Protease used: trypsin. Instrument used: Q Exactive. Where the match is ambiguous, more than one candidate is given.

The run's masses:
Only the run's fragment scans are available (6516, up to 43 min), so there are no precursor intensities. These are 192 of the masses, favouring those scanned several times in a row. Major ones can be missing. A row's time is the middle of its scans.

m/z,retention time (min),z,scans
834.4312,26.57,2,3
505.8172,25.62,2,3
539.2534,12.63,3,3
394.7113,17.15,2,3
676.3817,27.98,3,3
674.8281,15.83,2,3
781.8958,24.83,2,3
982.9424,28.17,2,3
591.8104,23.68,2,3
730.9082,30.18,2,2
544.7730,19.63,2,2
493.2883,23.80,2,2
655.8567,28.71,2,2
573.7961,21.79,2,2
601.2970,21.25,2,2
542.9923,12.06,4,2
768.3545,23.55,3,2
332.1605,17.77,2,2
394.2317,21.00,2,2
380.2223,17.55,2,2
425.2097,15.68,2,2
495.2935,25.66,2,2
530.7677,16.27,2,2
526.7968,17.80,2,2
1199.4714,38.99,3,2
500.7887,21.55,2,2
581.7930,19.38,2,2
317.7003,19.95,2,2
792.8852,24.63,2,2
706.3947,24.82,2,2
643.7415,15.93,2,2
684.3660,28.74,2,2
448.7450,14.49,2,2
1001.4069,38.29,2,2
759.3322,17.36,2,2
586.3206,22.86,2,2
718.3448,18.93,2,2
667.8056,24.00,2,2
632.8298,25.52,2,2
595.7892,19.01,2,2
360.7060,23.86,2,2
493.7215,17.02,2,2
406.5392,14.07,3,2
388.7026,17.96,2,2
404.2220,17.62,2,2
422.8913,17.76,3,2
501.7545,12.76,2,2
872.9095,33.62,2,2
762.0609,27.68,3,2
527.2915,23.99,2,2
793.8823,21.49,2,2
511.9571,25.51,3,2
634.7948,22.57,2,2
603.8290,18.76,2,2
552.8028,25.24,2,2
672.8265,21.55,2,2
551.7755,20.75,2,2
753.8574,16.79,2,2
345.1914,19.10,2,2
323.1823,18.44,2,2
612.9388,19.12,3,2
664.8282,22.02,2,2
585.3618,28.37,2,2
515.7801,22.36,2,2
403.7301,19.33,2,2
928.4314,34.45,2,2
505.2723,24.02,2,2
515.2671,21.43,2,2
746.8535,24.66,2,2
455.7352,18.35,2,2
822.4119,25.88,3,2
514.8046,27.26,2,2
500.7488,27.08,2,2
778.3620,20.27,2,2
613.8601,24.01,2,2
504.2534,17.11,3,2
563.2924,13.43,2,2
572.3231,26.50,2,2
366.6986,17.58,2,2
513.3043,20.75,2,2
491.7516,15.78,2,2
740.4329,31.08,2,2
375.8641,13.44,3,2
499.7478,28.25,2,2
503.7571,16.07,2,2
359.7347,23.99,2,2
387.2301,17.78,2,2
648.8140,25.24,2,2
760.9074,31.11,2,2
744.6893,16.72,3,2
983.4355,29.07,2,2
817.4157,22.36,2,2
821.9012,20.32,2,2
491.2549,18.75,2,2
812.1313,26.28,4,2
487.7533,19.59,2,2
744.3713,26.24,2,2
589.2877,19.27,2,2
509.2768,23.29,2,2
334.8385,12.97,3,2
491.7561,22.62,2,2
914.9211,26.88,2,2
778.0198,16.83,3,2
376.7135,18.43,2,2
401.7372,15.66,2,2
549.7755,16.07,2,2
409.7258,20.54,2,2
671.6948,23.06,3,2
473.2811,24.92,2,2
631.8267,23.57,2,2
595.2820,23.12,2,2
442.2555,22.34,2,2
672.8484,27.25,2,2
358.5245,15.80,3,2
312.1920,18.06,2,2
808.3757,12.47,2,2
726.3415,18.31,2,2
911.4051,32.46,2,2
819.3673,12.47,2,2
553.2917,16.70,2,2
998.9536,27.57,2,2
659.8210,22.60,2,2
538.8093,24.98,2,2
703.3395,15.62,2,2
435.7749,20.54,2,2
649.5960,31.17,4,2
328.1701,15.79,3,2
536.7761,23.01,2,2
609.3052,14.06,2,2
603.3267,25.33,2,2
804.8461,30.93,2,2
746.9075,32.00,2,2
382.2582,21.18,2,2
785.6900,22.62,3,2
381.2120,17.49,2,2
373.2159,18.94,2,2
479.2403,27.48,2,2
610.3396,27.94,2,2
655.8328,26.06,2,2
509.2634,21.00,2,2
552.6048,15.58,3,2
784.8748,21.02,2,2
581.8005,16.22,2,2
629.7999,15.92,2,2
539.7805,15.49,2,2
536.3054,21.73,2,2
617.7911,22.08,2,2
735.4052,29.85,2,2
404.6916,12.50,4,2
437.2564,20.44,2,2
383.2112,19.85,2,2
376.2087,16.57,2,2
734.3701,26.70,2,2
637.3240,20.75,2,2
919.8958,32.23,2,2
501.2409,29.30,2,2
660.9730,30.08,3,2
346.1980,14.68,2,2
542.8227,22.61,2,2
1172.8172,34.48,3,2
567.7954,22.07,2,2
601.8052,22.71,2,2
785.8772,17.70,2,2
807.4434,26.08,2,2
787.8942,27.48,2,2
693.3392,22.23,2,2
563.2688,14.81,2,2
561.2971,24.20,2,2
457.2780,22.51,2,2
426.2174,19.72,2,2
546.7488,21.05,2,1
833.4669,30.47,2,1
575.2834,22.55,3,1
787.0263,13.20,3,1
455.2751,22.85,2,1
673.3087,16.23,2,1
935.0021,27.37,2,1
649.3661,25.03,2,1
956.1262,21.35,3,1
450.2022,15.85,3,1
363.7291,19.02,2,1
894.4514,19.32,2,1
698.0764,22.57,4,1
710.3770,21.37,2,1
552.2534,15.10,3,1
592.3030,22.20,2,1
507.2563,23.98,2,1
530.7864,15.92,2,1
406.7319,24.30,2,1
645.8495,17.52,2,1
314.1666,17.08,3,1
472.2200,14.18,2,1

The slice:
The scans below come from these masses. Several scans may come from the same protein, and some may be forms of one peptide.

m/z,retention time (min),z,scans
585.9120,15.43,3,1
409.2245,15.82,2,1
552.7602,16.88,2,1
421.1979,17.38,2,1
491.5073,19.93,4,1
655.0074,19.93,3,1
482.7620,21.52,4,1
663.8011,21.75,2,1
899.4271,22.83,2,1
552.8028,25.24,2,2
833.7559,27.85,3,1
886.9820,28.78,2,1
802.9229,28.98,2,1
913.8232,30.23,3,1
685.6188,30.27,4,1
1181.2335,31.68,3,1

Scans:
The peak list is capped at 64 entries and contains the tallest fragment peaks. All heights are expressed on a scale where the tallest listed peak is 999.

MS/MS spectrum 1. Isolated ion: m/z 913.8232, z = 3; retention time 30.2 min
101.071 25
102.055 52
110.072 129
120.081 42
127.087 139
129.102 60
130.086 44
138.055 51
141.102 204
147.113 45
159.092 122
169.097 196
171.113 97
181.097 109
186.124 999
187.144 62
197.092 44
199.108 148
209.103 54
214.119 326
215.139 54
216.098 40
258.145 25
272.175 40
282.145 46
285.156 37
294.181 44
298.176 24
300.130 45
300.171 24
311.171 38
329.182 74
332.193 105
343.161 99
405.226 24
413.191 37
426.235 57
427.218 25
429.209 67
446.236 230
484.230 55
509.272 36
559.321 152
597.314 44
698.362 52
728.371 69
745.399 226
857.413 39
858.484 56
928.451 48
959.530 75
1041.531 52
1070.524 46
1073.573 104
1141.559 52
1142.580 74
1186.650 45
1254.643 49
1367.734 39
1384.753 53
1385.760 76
Shortlist:
  NVETTLFQHAITPTLNTLWINGQK (firm)
Fragment annotation: 101.071 is imm(Q), 102.055 is imm(E), 110.072 is imm(H), 120.081 is imm(F), 129.102 is y1-H2O, 130.086 is y1-NH3, 147.113 is y1, 159.092 is imm(W), 171.113 is TP-CO internal, 181.097 is TP-H2O internal, 186.124 is a2, 187.144 is TL-CO internal, 197.092 is b2-NH3, 199.108 is TP internal, 209.103 is HA internal, 214.119 is b2, 215.139 is TL internal, 216.098 is NT internal, 258.145 is y2-NH3, 272.175 is LW-CO internal, 285.156 is ING internal, 300.130 is NGQ internal, 300.171 is LW internal, 311.171 is TLN-H2O internal, 329.182 is TLN internal, 332.193 is y3, 343.161 is b3, 413.191 is FQH internal, 426.235 is PTLN internal, 429.209 is y4-NH3, 446.236 is y4, 484.230 is FQHA internal, 559.321 is y5, 728.371 is y6-NH3, 745.399 is y6, 858.484 is y7, 959.530 is y8, 1070.524 is b9, 1073.573 is y9, 1141.559 is b10, 1186.650 is y10, 1254.643 is b11, 1367.734 is y12-NH3, 1384.753 is y12, 1385.760 is y12 isotope

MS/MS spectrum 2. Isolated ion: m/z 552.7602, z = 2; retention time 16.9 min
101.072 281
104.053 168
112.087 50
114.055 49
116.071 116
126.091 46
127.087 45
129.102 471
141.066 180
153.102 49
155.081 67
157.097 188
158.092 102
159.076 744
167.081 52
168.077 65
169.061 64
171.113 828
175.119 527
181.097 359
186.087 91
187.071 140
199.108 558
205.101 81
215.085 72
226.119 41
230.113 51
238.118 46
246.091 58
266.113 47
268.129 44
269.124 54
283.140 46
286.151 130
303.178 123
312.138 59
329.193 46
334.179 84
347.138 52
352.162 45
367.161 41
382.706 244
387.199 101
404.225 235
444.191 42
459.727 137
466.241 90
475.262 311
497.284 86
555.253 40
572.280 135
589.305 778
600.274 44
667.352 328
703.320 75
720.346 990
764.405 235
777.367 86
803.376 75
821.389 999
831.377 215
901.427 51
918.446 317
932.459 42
Shortlist:
  DAPTMNATQR (firm)
Fragment annotation: 101.072 is imm(Q), 104.053 is imm(M), 112.087 is imm(R-NH3), 158.092 is y1-NH3, 159.076 is a2, 169.061 is b2-H2O, 171.113 is PT-CO internal, 175.119 is y1, 181.097 is PT-H2O internal, 186.087 is NA internal, 187.071 is b2, 199.108 is PT internal, 230.113 is TQ internal, 246.091 is MN internal, 266.113 is b3-H2O, 286.151 is y2-NH3, 303.178 is y2, 347.138 is TMN internal, 352.162 is y6-NH3 2+, 367.161 is b4-H2O, 387.199 is y3-NH3, 404.225 is y3, 444.191 is PTMN internal, 459.727 is y8 2+, 475.262 is y4, 572.280 is y5-NH3, 589.305 is y5, 703.320 is y6-NH3, 720.346 is y6, 803.376 is y7-H2O, 821.389 is y7, 901.427 is y8-NH3, 918.446 is y8

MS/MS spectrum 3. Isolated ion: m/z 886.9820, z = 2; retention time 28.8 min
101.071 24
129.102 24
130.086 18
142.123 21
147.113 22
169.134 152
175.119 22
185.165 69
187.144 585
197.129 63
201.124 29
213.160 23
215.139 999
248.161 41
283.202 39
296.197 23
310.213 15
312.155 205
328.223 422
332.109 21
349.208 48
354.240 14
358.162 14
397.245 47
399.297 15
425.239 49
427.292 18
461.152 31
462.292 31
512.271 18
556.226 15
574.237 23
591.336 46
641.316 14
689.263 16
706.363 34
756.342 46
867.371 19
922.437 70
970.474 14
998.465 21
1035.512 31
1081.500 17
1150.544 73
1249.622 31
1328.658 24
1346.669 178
Shortlist:
  TILVPVDISEDELTTK (firm)
Fragment annotation: 129.102 is y1-H2O, 130.086 is y1-NH3, 147.113 is y1, 185.165 is LV-CO internal, 187.144 is a2, 197.129 is b2-H2O, 201.124 is IS internal, 213.160 is LV internal, 215.139 is b2, 248.161 is y2, 296.197 is VPV internal, 310.213 is b3-H2O, 312.155 is PVD internal, 328.223 is b3, 332.109 is SED internal, 349.208 is y3, 358.162 is DEL internal, 399.297 is a4, 425.239 is PVDI internal, 427.292 is b4, 461.152 is SEDE internal, 462.292 is y4, 512.271 is PVDIS internal, 591.336 is y5, 641.316 is PVDISE internal, 706.363 is y6, 922.437 is y8, 1035.512 is y9, 1150.544 is y10, 1249.622 is y11, 1328.658 is y12-H2O, 1346.669 is y12

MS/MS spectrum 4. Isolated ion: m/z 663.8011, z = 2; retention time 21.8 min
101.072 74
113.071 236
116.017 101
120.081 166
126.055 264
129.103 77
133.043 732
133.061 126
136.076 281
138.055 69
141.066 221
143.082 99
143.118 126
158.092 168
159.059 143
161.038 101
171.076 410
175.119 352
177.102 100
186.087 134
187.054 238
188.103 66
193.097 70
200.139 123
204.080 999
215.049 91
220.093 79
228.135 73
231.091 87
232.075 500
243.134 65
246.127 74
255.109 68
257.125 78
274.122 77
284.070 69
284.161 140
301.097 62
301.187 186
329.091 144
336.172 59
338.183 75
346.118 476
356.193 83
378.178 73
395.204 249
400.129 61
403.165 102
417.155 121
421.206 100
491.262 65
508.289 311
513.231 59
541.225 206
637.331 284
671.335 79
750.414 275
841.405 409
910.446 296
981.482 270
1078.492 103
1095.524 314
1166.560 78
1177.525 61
Shortlist:
  C[Carbamidomethyl]ANAC[Carbamidomethyl]IEIGYR (firm)
Fragment annotation: 133.043 is a1, 136.076 is imm(Y), 158.092 is y1-NH3, 175.119 is y1, 186.087 is AN internal, 204.080 is a2, 232.075 is b2, 243.134 is IE internal, 246.127 is C[Carbamidomethyl]I-CO internal, 257.125 is ANA internal, 274.122 is C[Carbamidomethyl]I internal, 329.091 is b3-NH3, 338.183 is y2, 346.118 is b3, 378.178 is y3-NH3, 395.204 is y3, 400.129 is b4-NH3, 403.165 is C[Carbamidomethyl]IE internal, 417.155 is b4, 491.262 is y4-NH3, 508.289 is y4, 637.331 is y5, 750.414 is y6, 910.446 is y7, 981.482 is y8, 1078.492 is y9-NH3, 1095.524 is y9, 1166.560 is y10

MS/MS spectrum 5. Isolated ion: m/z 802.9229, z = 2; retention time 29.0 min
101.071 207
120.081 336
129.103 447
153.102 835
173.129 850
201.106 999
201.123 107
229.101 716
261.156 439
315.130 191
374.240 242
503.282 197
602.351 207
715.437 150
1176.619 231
Shortlist:
  TVPMFNEALVELNK (firm)
Fragment annotation: 120.081 is imm(F), 129.103 is y1-H2O, 173.129 is a2, 201.106 is PM-CO internal, 201.123 is b2, 229.101 is PM internal, 261.156 is y2, 315.130 is NEA internal, 374.240 is y3, 503.282 is y4, 602.351 is y5, 715.437 is y6, 1176.619 is y10

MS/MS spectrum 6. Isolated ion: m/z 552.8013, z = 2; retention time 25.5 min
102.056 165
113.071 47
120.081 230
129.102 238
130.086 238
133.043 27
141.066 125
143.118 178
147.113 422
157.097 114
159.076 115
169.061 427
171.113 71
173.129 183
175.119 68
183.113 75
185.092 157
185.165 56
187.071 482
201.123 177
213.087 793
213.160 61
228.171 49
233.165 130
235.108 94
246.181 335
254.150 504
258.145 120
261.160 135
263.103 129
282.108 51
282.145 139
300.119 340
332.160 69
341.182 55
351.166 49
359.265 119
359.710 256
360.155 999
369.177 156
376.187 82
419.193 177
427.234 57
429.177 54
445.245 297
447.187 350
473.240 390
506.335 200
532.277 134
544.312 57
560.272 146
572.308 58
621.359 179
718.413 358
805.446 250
Shortlist:
  EGISPDFIVK (firm)
Fragment annotation: 102.056 is a1, 120.081 is imm(F), 129.102 is y1-H2O, 130.086 is y1-NH3, 147.113 is y1, 159.076 is a2, 169.061 is b2-H2O, 187.071 is b2, 228.171 is y2-H2O, 246.181 is y2, 258.145 is GIS internal, 282.108 is SPD-H2O internal, 282.145 is b3-H2O, 300.119 is SPD internal, 359.265 is y3, 359.710 is y6 2+, 360.155 is PDF internal, 369.177 is b4-H2O, 376.187 is DFI internal, 447.187 is SPDF internal, 473.240 is PDFI internal, 506.335 is y4, 572.308 is PDFIV internal, 621.359 is y5, 718.413 is y6, 805.446 is y7

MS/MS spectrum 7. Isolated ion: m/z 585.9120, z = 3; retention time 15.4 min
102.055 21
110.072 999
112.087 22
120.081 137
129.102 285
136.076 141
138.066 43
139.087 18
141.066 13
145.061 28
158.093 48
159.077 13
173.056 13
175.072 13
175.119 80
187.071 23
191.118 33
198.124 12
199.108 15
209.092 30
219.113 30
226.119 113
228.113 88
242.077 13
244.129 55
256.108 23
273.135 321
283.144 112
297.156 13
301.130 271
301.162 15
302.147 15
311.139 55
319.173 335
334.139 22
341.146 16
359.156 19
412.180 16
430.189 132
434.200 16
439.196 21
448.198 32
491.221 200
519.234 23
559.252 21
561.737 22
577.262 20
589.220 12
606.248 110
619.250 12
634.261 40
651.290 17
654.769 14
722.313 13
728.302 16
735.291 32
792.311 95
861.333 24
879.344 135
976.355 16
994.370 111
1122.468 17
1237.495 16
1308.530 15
Shortlist:
  HYFADKDSGEDGDGSR (firm)
Fragment annotation: 102.055 is imm(E), 110.072 is imm(H), 112.087 is imm(R-NH3), 120.081 is imm(F), 136.076 is imm(Y), 145.061 is SG internal, 158.093 is y1-NH3, 159.077 is AD-CO internal, 173.056 is DG internal, 175.119 is y1, 187.071 is AD internal, 191.118 is FA-CO internal, 209.092 is y4-NH3 2+, 219.113 is FA internal, 244.129 is DK internal, 273.135 is a2, 283.144 is YF-CO internal, 301.130 is b2, 301.162 is y3-H2O, 302.147 is y3-NH3, 311.139 is YF internal, 319.173 is y3, 334.139 is FAD internal, 359.156 is DKD internal, 430.189 is b3-H2O, 434.200 is y4, 439.196 is b7 2+, 448.198 is b3, 491.221 is y5, 519.234 is b4, 561.737 is y11 2+, 589.220 is y6-NH3, 606.248 is y6, 619.250 is y12 2+, 634.261 is b5, 654.769 is y13 2+, 728.302 is y14 2+, 735.291 is y7, 792.311 is y8, 861.333 is y9-H2O, 879.344 is y9, 976.355 is y10-H2O, 994.370 is y10, 1122.468 is y11, 1237.495 is y12, 1308.530 is y13

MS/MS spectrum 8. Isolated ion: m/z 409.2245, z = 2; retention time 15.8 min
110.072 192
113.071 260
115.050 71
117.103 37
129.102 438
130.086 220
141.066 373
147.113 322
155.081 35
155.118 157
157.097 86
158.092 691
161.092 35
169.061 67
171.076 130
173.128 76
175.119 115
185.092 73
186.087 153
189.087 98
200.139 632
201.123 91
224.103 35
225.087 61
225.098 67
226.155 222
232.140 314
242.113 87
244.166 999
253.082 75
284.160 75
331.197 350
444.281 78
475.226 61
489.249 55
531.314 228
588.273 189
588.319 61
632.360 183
Shortlist:
  NATSLSPK (firm)
Fragment annotation: 129.102 is y1-H2O, 130.086 is y1-NH3, 147.113 is y1, 157.097 is SP-CO internal, 158.092 is a2, 161.092 is TS-CO internal, 169.061 is b2-NH3, 171.076 is TS-H2O internal, 173.128 is SL-CO internal, 185.092 is SP internal, 186.087 is b2, 189.087 is TS internal, 201.123 is SL internal, 226.155 is y2-H2O, 244.166 is y2, 331.197 is y3, 444.281 is y4, 531.314 is y5, 632.360 is y6

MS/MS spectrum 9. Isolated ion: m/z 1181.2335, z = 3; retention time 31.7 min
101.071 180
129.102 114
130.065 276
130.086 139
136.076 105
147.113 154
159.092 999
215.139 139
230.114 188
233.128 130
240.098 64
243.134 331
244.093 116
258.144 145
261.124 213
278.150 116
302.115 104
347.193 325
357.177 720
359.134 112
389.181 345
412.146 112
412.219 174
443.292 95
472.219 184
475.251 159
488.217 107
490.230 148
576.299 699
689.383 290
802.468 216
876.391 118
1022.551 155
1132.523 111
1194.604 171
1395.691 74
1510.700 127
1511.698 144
Shortlist:
  IENMPYQTTLQQGDWLIDSNGN[Deamidated]GYLITQAEK (good)
Fragment annotation: 101.071 is imm(Q), 129.102 is y1-H2O, 130.086 is y1-NH3, 136.076 is imm(Y), 147.113 is y1, 159.092 is imm(W), 215.139 is a2, 230.114 is QT internal, 233.128 is PY-CO internal, 243.134 is b2, 244.093 is EN internal, 258.144 is y2-H2O, 261.124 is PY internal, 302.115 is DW internal, 347.193 is y3, 357.177 is b3, 359.134 is GDW internal, 389.181 is PYQ internal, 472.219 is GDWL internal, 475.251 is y4, 488.217 is b4, 490.230 is PYQT internal, 576.299 is y5, 689.383 is y6, 802.468 is y7, 876.391 is b7, 1022.551 is y9, 1194.604 is y11, 1510.700 is y14, 1511.698 is y14 isotope

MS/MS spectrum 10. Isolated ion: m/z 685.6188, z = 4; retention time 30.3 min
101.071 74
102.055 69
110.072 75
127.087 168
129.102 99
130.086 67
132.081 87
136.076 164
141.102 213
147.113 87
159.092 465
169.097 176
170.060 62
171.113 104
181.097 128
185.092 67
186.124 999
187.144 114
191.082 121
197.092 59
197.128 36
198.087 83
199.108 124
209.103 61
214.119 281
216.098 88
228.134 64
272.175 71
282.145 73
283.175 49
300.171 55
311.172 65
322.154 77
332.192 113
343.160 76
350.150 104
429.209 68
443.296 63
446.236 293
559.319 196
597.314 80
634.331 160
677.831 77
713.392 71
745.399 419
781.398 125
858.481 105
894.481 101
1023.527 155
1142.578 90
The same neutral mass as scan 1, in a different charge state and at about the same time. Shared peaks include scan 1's b2, b3, y1, y3, y4, y5, y6 and y7.
Shortlist:
  NVETTLFQHAITPTLNTLWINGQK (good)
Fragment annotation: 101.071 is imm(Q), 102.055 is imm(E), 110.072 is imm(H), 129.102 is y1-H2O, 130.086 is y1-NH3, 147.113 is y1, 159.092 is imm(W), 171.113 is TP-CO internal, 181.097 is TP-H2O internal, 186.124 is a2, 197.092 is b2-NH3, 198.087 is NT-H2O internal, 199.108 is TP internal, 209.103 is HA internal, 214.119 is b2, 216.098 is NT internal, 228.134 is LN internal, 272.175 is LW-CO internal, 300.171 is LW internal, 332.192 is y3, 343.160 is b3, 429.209 is y4-NH3, 446.236 is y4, 559.319 is y5, 745.399 is y6, 858.481 is y7

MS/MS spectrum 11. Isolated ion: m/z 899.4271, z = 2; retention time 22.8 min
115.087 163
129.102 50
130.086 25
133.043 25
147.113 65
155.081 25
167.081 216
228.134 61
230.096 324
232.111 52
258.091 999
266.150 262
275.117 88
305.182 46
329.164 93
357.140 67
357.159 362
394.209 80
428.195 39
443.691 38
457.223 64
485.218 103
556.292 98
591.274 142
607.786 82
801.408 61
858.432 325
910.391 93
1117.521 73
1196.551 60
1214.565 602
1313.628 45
Shortlist:
  AGVPC[Carbamidomethyl]VPGSDGPLGNDSAK (firm)
Fragment annotation: 129.102 is y1-H2O, 130.086 is y1-NH3, 133.043 is imm(C(cam)), 147.113 is y1, 228.134 is b3, 305.182 is y3, 357.140 is PGSD internal, 357.159 is VPC[Carbamidomethyl] internal, 457.223 is a5, 485.218 is b5, 591.274 is y6, 607.786 is y13 2+, 801.408 is y8, 858.432 is y9, 1117.521 is y12, 1196.551 is y13-H2O, 1214.565 is y13, 1313.628 is y14

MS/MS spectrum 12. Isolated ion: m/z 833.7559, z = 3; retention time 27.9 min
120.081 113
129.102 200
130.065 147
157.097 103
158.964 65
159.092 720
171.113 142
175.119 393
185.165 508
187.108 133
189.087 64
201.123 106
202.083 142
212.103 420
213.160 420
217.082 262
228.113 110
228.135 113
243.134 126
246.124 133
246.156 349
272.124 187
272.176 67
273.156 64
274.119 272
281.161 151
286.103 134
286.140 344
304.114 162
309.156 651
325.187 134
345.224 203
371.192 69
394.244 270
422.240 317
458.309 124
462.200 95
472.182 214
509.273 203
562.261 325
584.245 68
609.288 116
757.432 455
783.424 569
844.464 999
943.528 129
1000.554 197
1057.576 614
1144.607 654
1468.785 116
Shortlist:
  TDSWLETTPPNISGGVSGNQLVAR (firm)
Fragment annotation: 129.102 is GV-CO internal, 157.097 is GV internal, 159.092 is imm(W), 171.113 is VA internal, 175.119 is y1, 185.165 is LV-CO internal, 187.108 is VS internal, 189.087 is a2, 201.123 is IS internal, 202.083 is SGG internal, 212.103 is PN internal, 213.160 is LV internal, 217.082 is b2, 228.135 is NI internal, 243.134 is LE internal, 246.124 is SW-CO internal, 246.156 is y2, 274.119 is SW internal, 286.103 is b3-H2O, 304.114 is b3, 309.156 is PPN internal, 325.187 is PNI internal, 345.224 is y3, 422.240 is PPNI internal, 458.309 is y4, 472.182 is b4-H2O, 509.273 is PPNIS internal, 757.432 is y7, 783.424 is y16 2+, 844.464 is y8, 943.528 is y9, 1000.554 is y10, 1057.576 is y11, 1144.607 is y12, 1468.785 is y15

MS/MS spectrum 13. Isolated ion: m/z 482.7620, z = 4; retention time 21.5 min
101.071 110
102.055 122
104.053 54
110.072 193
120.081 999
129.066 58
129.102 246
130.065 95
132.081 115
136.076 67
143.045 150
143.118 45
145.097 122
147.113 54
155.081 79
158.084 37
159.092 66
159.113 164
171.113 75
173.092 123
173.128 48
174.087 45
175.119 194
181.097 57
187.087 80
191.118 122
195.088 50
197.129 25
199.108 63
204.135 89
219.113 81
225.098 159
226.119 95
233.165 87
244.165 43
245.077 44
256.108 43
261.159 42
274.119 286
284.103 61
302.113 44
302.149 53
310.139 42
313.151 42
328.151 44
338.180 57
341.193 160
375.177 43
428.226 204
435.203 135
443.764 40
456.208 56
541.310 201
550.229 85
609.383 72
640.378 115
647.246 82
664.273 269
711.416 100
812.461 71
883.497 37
Shortlist:
  NSKPTEQLFATAVISHGK (firm)
Fragment annotation: 101.071 is imm(Q), 102.055 is imm(E), 110.072 is imm(H), 120.081 is imm(F), 129.102 is y1-H2O, 147.113 is y1, 174.087 is a2, 204.135 is y2, 310.139 is PTE-H2O internal, 313.151 is b3-NH3, 328.151 is PTE internal, 338.180 is ISH internal, 341.193 is y3, 428.226 is y4, 456.208 is PTEQ internal, 541.310 is y5, 640.378 is y6, 711.416 is y7, 812.461 is y8, 883.497 is y9

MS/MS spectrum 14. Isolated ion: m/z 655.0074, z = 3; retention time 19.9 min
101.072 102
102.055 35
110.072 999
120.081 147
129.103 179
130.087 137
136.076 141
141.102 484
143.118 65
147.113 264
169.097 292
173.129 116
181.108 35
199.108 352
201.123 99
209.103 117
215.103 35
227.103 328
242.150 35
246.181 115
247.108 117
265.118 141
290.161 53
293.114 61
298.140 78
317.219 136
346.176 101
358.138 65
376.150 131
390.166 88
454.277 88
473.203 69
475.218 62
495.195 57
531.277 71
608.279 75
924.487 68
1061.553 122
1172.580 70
Shortlist:
  APEYTVLQHNDQLHAVK (firm)
Fragment annotation: 101.072 is imm(Q), 102.055 is imm(E), 110.072 is imm(H), 129.103 is y1-H2O, 130.087 is y1-NH3, 136.076 is imm(Y), 141.102 is a2, 147.113 is y1, 169.097 is b2, 173.129 is TV-CO internal, 181.108 is HA-CO internal, 199.108 is PE-CO internal, 201.123 is TV internal, 209.103 is HA internal, 227.103 is PE internal, 242.150 is LQ internal, 246.181 is y2, 247.108 is YT-H2O internal, 265.118 is YT internal, 293.114 is EY internal, 298.140 is b3, 317.219 is y3, 358.138 is NDQ internal, 390.166 is PEY internal, 454.277 is y4, 495.195 is QHND internal, 531.277 is y9 2+, 924.487 is y8, 1061.553 is y9, 1172.580 is y10-NH3

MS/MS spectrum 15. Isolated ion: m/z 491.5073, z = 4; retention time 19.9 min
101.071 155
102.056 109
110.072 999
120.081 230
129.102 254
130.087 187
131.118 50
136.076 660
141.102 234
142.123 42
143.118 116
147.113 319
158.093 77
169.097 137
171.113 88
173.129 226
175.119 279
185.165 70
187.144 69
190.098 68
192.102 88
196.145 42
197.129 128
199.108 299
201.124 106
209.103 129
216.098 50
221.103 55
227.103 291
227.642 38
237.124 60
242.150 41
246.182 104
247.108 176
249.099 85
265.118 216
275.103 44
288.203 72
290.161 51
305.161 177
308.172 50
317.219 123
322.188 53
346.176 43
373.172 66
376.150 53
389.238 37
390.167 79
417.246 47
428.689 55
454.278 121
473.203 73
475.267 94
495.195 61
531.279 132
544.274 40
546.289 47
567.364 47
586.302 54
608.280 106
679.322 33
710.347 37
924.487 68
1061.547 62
Same neutral mass as scan 14, at another charge and at about the same time. Recurring here: scan 14's b2, y1, y2, y3, y4, y8, y9 and y9 2+.
Shortlist:
  APEYTVLQHNDQLHAVK (firm)
Fragment annotation: 101.071 is imm(Q), 102.056 is imm(E), 110.072 is imm(H), 129.102 is y1-H2O, 130.087 is y1-NH3, 136.076 is imm(Y), 141.102 is a2, 143.118 is AV-CO internal, 147.113 is y1, 169.097 is b2, 171.113 is AV internal, 173.129 is TV-CO internal, 199.108 is PE-CO internal, 201.124 is TV internal, 209.103 is HA internal, 227.103 is PE internal, 227.642 is y4 2+, 237.124 is YT-CO internal, 242.150 is LQ internal, 246.182 is y2, 247.108 is YT-H2O internal, 265.118 is YT internal, 308.172 is HAV internal, 317.219 is y3, 322.188 is LHA internal, 390.167 is PEY internal, 454.278 is y4, 495.195 is QHND internal, 531.279 is y9 2+, 567.364 is y5, 586.302 is y10-H2O 2+, 924.487 is y8, 1061.547 is y9

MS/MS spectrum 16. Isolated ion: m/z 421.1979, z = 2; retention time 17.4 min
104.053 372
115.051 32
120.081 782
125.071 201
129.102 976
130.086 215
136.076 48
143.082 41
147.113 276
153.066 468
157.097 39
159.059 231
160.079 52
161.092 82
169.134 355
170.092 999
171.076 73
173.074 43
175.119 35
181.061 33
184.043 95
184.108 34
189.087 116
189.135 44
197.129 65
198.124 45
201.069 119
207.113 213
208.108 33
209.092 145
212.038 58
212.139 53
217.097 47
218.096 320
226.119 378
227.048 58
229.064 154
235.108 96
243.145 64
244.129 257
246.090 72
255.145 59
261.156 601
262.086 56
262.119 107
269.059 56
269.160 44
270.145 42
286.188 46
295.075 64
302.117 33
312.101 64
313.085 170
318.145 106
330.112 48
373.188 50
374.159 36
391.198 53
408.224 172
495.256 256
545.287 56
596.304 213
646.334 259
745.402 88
Shortlist:
  NMTSFNK (good)
Fragment annotation: 104.053 is imm(M), 120.081 is imm(F), 129.102 is y1-H2O, 130.086 is y1-NH3, 147.113 is y1, 218.096 is a2, 229.064 is b2-NH3, 243.145 is y2-H2O, 244.129 is y2-NH3, 246.090 is b2, 261.156 is y2, 330.112 is b3-NH3, 391.198 is y3-NH3, 408.224 is y3, 495.256 is y4, 596.304 is y5

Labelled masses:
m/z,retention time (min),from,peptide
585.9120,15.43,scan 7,HYFADKDSGEDGDGSR
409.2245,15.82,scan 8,NATSLSPK
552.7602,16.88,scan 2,DAPTMNATQR
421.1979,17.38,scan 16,NMTSFNK
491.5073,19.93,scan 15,APEYTVLQHNDQLHAVK
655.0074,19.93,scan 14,APEYTVLQHNDQLHAVK
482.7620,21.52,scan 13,NSKPTEQLFATAVISHGK
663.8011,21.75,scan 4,C[Carbamidomethyl]ANAC[Carbamidomethyl]IEIGYR
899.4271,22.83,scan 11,AGVPC[Carbamidomethyl]VPGSDGPLGNDSAK
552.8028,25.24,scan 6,EGISPDFIVK
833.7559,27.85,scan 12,TDSWLETTPPNISGGVSGNQLVAR
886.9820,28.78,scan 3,TILVPVDISEDELTTK
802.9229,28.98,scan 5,TVPMFNEALVELNK
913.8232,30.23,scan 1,NVETTLFQHAITPTLNTLWINGQK
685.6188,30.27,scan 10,NVETTLFQHAITPTLNTLWINGQK
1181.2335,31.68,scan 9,IENMPYQTTLQQGDWLIDSNGN[Deamidated]GYLITQAEK